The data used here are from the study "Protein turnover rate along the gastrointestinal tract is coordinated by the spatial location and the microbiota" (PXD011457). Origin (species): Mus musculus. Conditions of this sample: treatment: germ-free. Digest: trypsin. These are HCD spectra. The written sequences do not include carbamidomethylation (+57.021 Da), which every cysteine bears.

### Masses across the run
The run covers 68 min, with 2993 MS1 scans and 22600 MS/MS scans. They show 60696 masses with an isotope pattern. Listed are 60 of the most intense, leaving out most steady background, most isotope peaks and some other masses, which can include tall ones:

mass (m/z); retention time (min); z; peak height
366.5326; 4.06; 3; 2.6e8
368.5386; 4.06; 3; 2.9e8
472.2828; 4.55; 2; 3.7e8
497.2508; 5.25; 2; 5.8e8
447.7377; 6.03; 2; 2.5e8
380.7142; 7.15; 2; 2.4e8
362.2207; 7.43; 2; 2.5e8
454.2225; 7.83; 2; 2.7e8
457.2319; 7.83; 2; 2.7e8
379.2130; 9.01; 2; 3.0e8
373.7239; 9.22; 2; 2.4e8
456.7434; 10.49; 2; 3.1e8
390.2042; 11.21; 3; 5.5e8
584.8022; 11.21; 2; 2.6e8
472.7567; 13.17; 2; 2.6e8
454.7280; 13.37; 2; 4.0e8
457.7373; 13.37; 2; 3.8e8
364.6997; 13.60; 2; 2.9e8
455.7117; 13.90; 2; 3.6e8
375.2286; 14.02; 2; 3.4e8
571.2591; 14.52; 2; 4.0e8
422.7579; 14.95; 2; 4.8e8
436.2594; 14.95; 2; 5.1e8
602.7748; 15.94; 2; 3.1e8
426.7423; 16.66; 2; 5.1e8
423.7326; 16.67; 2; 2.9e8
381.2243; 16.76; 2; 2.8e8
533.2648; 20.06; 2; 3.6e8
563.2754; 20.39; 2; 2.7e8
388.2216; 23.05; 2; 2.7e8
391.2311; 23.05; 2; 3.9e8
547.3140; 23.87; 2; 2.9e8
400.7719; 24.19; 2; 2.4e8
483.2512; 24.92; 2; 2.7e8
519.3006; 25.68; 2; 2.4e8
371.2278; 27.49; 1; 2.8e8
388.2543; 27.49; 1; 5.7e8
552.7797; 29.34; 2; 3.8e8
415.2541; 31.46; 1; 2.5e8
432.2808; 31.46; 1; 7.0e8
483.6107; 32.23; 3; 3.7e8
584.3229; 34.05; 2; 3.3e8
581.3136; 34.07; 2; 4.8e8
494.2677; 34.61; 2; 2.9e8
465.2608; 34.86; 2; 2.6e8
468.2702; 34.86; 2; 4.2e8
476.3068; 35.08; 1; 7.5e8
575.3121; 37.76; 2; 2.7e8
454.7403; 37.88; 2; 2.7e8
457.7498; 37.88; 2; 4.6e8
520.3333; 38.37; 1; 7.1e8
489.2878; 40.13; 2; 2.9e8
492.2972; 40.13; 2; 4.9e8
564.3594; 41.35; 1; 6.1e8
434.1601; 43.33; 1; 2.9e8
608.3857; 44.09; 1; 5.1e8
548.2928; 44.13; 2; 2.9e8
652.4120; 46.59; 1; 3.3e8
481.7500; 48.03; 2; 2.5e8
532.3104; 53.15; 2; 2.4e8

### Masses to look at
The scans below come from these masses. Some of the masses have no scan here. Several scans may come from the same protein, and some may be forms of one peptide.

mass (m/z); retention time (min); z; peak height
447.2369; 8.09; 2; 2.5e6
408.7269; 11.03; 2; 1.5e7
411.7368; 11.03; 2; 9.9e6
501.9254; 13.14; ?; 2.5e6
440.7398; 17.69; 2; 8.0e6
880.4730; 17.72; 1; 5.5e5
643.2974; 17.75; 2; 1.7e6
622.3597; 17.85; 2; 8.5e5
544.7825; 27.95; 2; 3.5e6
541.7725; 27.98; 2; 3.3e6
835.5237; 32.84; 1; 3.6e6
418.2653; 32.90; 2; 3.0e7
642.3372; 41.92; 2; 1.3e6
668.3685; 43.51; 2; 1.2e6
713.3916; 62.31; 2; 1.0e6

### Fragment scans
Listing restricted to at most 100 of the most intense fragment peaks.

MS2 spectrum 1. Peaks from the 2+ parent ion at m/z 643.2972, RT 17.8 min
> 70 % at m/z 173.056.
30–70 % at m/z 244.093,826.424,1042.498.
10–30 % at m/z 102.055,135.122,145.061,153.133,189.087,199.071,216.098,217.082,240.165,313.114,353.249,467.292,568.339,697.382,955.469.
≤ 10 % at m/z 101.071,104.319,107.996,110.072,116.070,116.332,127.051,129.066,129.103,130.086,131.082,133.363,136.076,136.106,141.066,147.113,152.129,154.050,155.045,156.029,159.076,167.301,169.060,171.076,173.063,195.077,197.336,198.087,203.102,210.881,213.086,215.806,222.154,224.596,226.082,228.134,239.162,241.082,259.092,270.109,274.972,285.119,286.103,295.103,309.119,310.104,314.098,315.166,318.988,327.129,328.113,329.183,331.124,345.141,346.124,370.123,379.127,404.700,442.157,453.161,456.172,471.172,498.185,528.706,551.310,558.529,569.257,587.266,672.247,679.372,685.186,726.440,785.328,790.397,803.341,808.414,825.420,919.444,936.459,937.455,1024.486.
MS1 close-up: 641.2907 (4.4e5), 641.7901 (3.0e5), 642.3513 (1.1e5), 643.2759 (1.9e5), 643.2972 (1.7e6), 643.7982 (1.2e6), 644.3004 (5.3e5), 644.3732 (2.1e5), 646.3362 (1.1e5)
Interpretation: DGASEEETNLSK(+6) (99%)
Fragment annotation: GA-CO internal (101.071); imm. E (102.055); GA internal (129.066); AS-CO internal (131.082); y_1-H2O (135.122); y_1-NH3 (136.106); AS-H2O internal (141.066); a_2 (145.061); y_1 (153.133); b_2-H2O (155.045); AS internal (159.076); b_2 (173.056); SE-CO internal (189.087); SE-H2O internal (199.071); a_3 (216.098); SE internal (217.082); y_2-H2O (222.154); b_3-H2O (226.082); NL internal (228.134); y_2 (240.165); EE-H2O internal (241.082); b_3 (244.093); EE internal (259.092); b_4-H2O (313.114); NLS internal (315.166); ETN-H2O internal (327.129); SEE-H2O internal (328.113); TNL internal (329.183); b_4 (331.124); ETN internal (345.141); SEE internal (346.124); y_3 (353.249); b_5-H2O (442.157); y_4 (467.292); y_5-NH3 (551.310); y_5 (568.339); y_6-H2O (679.372); y_6 (697.382); y_7-H2O (808.414); y_7 (826.424); y_8-H2O (937.455); y_8 (955.469); y_9-H2O (1024.486); y_9 (1042.498)

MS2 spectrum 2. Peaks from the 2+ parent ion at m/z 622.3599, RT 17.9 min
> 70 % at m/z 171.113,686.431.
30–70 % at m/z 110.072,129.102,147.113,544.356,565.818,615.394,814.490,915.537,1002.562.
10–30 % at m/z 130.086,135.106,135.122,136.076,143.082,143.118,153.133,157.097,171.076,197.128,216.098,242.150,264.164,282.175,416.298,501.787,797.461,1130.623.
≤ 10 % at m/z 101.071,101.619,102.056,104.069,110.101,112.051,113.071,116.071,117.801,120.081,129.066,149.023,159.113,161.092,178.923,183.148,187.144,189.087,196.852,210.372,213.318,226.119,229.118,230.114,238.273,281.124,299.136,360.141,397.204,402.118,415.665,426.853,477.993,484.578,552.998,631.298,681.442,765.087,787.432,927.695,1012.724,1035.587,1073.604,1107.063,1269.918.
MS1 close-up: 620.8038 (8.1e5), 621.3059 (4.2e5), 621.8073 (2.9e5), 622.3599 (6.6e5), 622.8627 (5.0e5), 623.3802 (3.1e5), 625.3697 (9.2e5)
Interpretation: IGASTQAAQRLK (99%)
Fragment annotation: imm. Q (101.071); GA internal (129.066); y_1-H2O (129.102); y_1-NH3 (130.086); AA internal (143.082); a_2 (143.118); y_1 (147.113); ST-CO internal (161.092); ST-H2O internal (171.076); b_2 (171.113); ST internal (189.087); GAS internal (216.098); TQ internal (230.114); b_3 (242.150); y_3 (416.298); y_9^2+ (501.787); y_4 (544.356); y_11^2+ (565.818); y_5 (615.394); y_6 (686.431); y_7-NH3 (797.461); y_7 (814.490); y_8 (915.537); y_9 (1002.562); y_10 (1073.604); y_11 (1130.623)

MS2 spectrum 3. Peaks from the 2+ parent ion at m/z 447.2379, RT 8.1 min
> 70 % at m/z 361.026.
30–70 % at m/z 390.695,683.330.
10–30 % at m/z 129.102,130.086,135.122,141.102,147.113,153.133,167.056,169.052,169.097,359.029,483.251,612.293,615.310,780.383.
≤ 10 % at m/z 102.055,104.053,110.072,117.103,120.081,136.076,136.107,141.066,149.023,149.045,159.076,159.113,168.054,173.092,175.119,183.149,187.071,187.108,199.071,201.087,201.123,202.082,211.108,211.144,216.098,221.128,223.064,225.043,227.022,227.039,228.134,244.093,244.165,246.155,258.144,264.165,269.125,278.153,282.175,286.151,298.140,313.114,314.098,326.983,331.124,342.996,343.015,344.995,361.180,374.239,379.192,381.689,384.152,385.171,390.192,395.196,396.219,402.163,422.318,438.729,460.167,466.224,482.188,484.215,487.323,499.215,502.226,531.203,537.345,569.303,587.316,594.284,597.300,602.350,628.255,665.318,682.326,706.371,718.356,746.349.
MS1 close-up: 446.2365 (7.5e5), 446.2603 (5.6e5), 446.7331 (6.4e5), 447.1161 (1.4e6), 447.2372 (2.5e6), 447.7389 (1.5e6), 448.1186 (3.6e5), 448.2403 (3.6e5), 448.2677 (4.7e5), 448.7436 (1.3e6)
Interpretation: LPAESNEK(+6) (99%)
Fragment annotation: imm. E (102.055); y_1-H2O (135.122); y_1-NH3 (136.107); y_1 (153.133); a_2 (183.149); b_2 (211.144); y_2-H2O (264.165); y_2 (282.175); y_5-NH3^2+ (298.140); ESN-H2O internal (313.114); ESN internal (331.124); y_3-NH3 (379.192); y_7-H2O^2+ (381.689); PAES internal (385.171); y_7^2+ (390.695); y_3 (396.219); AESN internal (402.163); ESNE internal (460.167); y_4-NH3 (466.224); y_4 (483.251); PAESN internal (499.215); b_6-H2O (594.284); b_6 (612.293); PAESNE internal (628.255); y_6-H2O (665.318); y_6 (683.330); y_7 (780.383)

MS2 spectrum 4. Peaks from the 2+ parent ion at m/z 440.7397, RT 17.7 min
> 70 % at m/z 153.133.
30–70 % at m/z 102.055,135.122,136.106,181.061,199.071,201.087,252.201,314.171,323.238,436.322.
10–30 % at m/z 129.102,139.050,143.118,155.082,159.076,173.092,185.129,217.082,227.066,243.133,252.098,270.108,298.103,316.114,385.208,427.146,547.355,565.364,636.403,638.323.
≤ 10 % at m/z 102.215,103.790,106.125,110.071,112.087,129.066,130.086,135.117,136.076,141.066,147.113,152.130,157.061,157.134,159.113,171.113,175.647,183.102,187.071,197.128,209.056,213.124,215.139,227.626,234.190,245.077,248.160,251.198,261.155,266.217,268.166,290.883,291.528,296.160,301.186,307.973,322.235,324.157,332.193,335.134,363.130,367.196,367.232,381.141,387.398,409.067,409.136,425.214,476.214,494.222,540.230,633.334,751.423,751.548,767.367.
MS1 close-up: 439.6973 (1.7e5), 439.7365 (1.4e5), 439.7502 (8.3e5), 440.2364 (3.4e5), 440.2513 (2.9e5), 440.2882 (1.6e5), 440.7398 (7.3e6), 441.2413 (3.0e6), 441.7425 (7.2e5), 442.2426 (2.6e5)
Interpretation: EDAELAVK(+6) (99%)
Fragment annotation: a_1 (102.055); y_1-H2O (135.122); y_1-NH3 (136.106); AV-CO internal (143.118); y_1 (153.133); LA-CO internal (157.134); DA-CO internal (159.076); AV internal (171.113); AE-CO internal (173.092); LA internal (185.129); DA internal (187.071); AE internal (201.087); EL-CO internal (215.139); a_2 (217.082); b_2-H2O (227.066); y_2-H2O (234.190); EL internal (243.133); b_2 (245.077); y_2 (252.201); AEL-H2O internal (296.160); b_3-H2O (298.103); AEL internal (314.171); b_3 (316.114); y_3 (323.238); AELA internal (385.208); b_4-H2O (427.146); y_4 (436.322); b_5-H2O (540.230); y_5-H2O (547.355); y_5 (565.364); y_6 (636.403); y_7 (751.423)

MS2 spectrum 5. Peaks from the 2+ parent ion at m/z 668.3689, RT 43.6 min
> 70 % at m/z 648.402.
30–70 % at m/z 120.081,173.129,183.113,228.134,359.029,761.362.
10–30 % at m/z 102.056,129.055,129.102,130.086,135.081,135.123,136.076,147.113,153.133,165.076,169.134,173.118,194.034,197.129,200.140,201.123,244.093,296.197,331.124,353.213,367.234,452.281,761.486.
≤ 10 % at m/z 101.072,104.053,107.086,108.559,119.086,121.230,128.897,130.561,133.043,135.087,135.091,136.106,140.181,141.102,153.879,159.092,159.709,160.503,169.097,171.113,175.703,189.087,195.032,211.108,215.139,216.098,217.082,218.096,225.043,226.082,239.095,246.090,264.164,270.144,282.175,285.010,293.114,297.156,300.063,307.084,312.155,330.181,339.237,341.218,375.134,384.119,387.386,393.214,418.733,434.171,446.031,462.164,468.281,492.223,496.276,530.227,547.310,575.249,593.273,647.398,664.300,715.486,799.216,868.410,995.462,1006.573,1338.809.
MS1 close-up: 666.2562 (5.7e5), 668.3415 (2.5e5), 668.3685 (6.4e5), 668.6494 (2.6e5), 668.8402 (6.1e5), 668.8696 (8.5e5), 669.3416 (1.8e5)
Interpretation: ISENMIPVVAEK(+6) (99%)
Fragment annotation: imm. E (102.056); imm. M (104.053); y_1-H2O (135.123); y_1-NH3 (136.106); y_1 (153.133); a_2 (173.129); b_2-H2O (183.113); b_2 (201.123); y_2-H2O (264.164); y_2 (282.175); PVV internal (296.197); b_3-H2O (312.155); SEN internal (331.124); y_3 (353.213); PVVA internal (367.234); ENM internal (375.134); y_4 (452.281); SENM internal (462.164); PVVAE internal (496.276); b_5 (575.249); y_6 (648.402); y_7 (761.486); y_9 (1006.573)

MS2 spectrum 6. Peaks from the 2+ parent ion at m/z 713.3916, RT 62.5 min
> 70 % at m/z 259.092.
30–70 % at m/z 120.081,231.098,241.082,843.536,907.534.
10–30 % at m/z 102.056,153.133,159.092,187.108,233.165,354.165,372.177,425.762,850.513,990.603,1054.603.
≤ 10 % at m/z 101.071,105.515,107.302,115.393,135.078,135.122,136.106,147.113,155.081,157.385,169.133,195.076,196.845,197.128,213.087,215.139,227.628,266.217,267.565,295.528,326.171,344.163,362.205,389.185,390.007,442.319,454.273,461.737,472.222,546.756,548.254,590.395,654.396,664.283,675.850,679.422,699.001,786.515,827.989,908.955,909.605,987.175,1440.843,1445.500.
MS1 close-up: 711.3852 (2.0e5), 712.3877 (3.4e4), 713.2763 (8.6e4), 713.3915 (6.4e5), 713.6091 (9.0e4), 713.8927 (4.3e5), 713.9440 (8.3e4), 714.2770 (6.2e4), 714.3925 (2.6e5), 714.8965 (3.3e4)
Interpretation: EEIFGPVM(ox)QILK(+6) (99%)
Fragment annotation: imm. Q (101.071); a_1 (102.056); imm. F (120.081); y_1-H2O (135.122); y_1-NH3 (136.106); y_1 (153.133); GP internal (155.081); PV-CO internal (169.133); PV internal (197.128); a_2 (231.098); b_2-H2O (241.082); b_2 (259.092); y_2 (266.217); PVM(ox) internal (344.163); b_3-H2O (354.165); b_3 (372.177); M(ox)QI internal (389.185); y_7^2+ (425.762); y_8^2+ (454.273); PVM(ox)Q internal (472.222); y_5-CH4SO (590.395); y_5 (654.396); y_7-CH4SO (786.515); y_8-CH4SO (843.536); y_7 (850.513); y_8 (907.534); y_9-CH4SO (990.603); y_9 (1054.603)

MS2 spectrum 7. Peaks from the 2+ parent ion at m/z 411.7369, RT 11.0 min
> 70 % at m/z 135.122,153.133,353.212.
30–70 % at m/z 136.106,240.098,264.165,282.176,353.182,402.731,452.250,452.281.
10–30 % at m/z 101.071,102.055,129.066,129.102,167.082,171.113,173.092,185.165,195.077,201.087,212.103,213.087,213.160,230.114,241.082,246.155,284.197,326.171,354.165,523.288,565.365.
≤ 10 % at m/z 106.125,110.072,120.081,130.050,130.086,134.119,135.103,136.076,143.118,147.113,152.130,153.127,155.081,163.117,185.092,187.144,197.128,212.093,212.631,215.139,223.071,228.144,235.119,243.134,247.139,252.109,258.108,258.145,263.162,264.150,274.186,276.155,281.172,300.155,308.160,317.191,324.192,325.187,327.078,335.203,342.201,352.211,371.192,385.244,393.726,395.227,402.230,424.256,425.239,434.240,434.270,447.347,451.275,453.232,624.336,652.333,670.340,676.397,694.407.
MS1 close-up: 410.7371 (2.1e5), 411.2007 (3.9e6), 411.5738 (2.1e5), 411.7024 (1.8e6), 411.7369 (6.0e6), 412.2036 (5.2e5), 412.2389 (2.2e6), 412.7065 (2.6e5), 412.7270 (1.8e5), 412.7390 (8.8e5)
Interpretation: QEIVAEK(+6) (99%)
Fragment annotation: a_1 (101.071); imm. E (102.055); y_1-H2O (135.122); y_1-NH3 (136.106); VA-CO internal (143.118); y_1 (153.133); VA internal (171.113); AE-CO internal (173.092); IV-CO internal (185.165); AE internal (201.087); IV internal (213.160); EI-CO internal (215.139); a_2 (230.114); b_2-H2O (240.098); b_2-NH3 (241.082); EI internal (243.134); b_2 (258.108); y_2-H2O (264.165); y_2 (282.176); IVA internal (284.197); VAE internal (300.155); EIV-H2O internal (324.192); y_3-H2O (335.203); EIV internal (342.201); b_3-H2O (353.182); y_3 (353.212); b_3-NH3 (354.165); b_3 (371.192); prec-H2O^2+ (402.731); y_4-H2O (434.270); b_4-H2O (452.250); y_4 (452.281); b_4-NH3 (453.232); b_5-H2O (523.288); y_5 (565.365); b_6-H2O (652.333); b_6 (670.340); y_6-H2O (676.397); y_6 (694.407)

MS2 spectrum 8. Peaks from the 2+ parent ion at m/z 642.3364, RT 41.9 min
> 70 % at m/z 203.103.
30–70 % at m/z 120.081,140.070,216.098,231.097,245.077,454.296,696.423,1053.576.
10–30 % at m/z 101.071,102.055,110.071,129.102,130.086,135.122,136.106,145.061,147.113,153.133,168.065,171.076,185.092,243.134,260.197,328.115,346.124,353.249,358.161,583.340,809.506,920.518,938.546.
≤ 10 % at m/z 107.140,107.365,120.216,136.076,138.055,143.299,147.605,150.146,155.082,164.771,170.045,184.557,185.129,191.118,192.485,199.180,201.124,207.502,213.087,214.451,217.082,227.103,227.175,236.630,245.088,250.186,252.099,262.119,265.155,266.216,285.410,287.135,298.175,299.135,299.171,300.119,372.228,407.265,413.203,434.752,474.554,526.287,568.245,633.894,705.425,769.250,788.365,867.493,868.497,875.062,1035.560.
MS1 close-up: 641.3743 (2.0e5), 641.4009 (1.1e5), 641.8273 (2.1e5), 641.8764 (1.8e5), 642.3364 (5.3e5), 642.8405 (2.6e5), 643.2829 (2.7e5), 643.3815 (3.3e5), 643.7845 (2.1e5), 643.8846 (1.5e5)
Interpretation: TEDELLETSLK(+6) (99%)
Fragment annotation: imm. E (102.055); y_1-H2O (135.122); y_1-NH3 (136.106); y_1 (153.133); LL-CO internal (199.180); SL internal (201.124); a_2 (203.103); b_2-H2O (213.087); ED-CO internal (217.082); LL internal (227.175); b_2 (231.097); EL internal (243.134); ED internal (245.077); y_2 (266.216); b_3-H2O (328.115); b_3 (346.124); y_3 (353.249); DEL internal (358.161); y_4 (454.296); y_5 (583.340); y_6 (696.423); y_7 (809.506); y_8 (938.546); y_9-H2O (1035.560); y_9 (1053.576)

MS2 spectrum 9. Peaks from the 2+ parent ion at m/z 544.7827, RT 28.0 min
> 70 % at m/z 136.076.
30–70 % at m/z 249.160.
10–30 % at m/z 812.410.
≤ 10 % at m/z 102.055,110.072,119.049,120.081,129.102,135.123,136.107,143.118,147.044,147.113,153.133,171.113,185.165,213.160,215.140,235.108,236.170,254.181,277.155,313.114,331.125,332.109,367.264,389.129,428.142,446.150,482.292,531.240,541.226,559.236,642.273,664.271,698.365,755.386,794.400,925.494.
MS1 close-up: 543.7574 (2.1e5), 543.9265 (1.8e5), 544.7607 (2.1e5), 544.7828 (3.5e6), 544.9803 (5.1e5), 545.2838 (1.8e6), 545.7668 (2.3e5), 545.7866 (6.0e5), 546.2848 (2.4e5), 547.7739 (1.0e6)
Interpretation: YLGGTDDLTK(+6) (99%)
Fragment annotation: y_1-H2O (135.123); imm. Y (136.076); y_1-NH3 (136.107); LG-CO internal (143.118); y_1 (153.133); LG internal (171.113); LT internal (215.140); y_2-H2O (236.170); a_2 (249.160); y_2 (254.181); b_2 (277.155); GGTD internal (331.125); TDD internal (332.109); y_3 (367.264); GTDD internal (389.129); y_4 (482.292); y_6 (698.365); y_7 (755.386); y_8-H2O (794.400); y_8 (812.410); y_9 (925.494)

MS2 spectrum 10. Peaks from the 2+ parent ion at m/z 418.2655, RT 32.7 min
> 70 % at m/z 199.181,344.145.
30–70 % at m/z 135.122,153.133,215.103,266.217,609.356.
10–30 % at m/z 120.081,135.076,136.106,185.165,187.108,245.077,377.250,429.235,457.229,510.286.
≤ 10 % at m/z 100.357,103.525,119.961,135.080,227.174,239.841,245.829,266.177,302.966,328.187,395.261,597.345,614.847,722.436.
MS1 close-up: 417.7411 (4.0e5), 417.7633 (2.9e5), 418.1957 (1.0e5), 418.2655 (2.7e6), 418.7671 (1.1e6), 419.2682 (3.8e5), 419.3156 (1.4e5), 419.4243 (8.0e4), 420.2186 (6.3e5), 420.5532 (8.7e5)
Interpretation: IIVDELK(+6) (99%)
Fragment annotation: y_1-H2O (135.122); y_1-NH3 (136.106); y_1 (153.133); VD-CO internal (187.108); a_2 (199.181); VD internal (215.103); b_2 (227.174); DE internal (245.077); y_2 (266.217); IVD internal (328.187); VDE internal (344.145); y_3-H2O (377.250); y_3 (395.261); IVDE internal (457.229); y_4 (510.286); y_5 (609.356); y_6 (722.436)

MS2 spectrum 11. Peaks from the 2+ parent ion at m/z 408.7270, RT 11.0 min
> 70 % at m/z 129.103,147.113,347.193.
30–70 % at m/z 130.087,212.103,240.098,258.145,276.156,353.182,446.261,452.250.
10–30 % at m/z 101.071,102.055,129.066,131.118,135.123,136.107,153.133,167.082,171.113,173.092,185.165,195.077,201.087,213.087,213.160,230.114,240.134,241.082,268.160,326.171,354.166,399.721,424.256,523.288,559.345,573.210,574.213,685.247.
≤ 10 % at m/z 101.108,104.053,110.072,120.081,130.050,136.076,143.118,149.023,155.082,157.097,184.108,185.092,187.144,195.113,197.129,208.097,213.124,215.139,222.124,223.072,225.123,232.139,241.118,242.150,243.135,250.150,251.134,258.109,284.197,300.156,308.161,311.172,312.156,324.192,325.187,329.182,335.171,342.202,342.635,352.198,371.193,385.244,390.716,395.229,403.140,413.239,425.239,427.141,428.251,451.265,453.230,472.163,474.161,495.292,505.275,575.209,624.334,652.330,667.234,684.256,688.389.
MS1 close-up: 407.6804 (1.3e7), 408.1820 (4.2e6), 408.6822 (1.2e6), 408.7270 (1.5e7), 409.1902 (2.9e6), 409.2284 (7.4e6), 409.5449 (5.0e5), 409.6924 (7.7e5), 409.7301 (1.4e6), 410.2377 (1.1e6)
Relative to scan 7, the neutral mass is about 6.02 Da lighter. The peaks in common include scan 7's b_2 and b_3. Moved by the same mass: that scan's y_1 to 147.113, y_2 to 276.156, y_3 to 347.193, y_4 to 446.261, y_5 to 559.345.
Interpretation: QEIVAEK (99%)
Fragment annotation: a_1 (101.071); imm. K (101.108); imm. E (102.055); y_1-H2O (129.103); y_1-NH3 (130.087); VA-CO internal (143.118); y_1 (147.113); VA internal (171.113); AE-CO internal (173.092); IV-CO internal (185.165); AE internal (201.087); IV internal (213.160); EI-CO internal (215.139); EI-H2O internal (225.123); a_2 (230.114); b_2-H2O (240.098); b_2-NH3 (241.082); EI internal (243.135); b_2 (258.109); y_2-H2O (258.145); y_2 (276.156); IVA internal (284.197); VAE internal (300.156); EIV-H2O internal (324.192); y_3-H2O (329.182); EIV internal (342.202); y_3 (347.193); b_3-H2O (353.182); b_3-NH3 (354.166); b_3 (371.193); prec-H2O^2+ (399.721); EIVA internal (413.239); y_4-H2O (428.251); y_4 (446.261); b_4-H2O (452.250); b_4-NH3 (453.230); b_5-H2O (523.288); y_5 (559.345); b_6-H2O (652.330); y_6 (688.389)

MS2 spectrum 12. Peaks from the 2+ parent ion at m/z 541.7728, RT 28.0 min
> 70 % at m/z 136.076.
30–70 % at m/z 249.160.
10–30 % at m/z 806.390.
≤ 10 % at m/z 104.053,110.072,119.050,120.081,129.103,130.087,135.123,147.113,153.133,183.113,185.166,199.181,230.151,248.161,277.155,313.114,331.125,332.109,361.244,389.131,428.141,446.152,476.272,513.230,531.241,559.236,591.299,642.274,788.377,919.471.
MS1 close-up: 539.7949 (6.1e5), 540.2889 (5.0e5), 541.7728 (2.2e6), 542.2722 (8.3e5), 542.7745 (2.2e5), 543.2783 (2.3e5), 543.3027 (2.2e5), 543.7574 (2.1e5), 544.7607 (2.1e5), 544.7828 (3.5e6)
Compared with scan 9, the neutral mass is about 6.02 Da lighter. The peaks in common include scan 9's b_2. Moved by the same mass: that scan's y_1 to 147.113, y_2 to 248.161, y_3 to 361.244, y_4 to 476.272, y_8 to 806.390.
Interpretation: YLGGTDDLTK (99%)
Fragment annotation: y_1-H2O (129.103); y_1-NH3 (130.087); imm. Y (136.076); y_1 (147.113); y_2-H2O (230.151); y_2 (248.161); a_2 (249.160); b_2 (277.155); GGTD internal (331.125); TDD internal (332.109); y_3 (361.244); GTDD internal (389.131); y_4 (476.272); y_5 (591.299); y_8-H2O (788.377); y_8 (806.390); y_9 (919.471)

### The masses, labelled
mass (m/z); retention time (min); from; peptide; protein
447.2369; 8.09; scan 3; LPAESNEK(+6); Osbp
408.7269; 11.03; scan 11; QEIVAEK; Coro1c
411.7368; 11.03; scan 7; QEIVAEK(+6); Coro1c
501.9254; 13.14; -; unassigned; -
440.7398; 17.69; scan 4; EDAELAVK(+6); Hao2
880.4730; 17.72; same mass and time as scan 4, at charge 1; EDAELAVK(+6); Hao2
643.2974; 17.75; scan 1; DGASEEETNLSK(+6); Ces1d
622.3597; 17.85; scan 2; IGASTQAAQRLK; Ces1d
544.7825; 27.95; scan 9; YLGGTDDLTK(+6); Ces1d
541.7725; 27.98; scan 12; YLGGTDDLTK; Ces1d
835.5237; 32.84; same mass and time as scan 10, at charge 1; IIVDELK(+6); Rack1 (or a close relative)
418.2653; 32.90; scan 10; IIVDELK(+6); Rack1 (or a close relative)
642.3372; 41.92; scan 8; TEDELLETSLK(+6); Ces1d
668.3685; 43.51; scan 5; ISENMIPVVAEK(+6); Ces1d
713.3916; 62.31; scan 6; EEIFGPVM(ox)QILK(+6); Aldh2

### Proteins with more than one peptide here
- Scans 1, 2, 5, 8, 9 and 12: 5 peptides of Carboxylesterase 1D (Ces1d, Q8VCT4). These scans cover residues 289-299, 389-410, 481-492 and 527-538 of its 565 residues.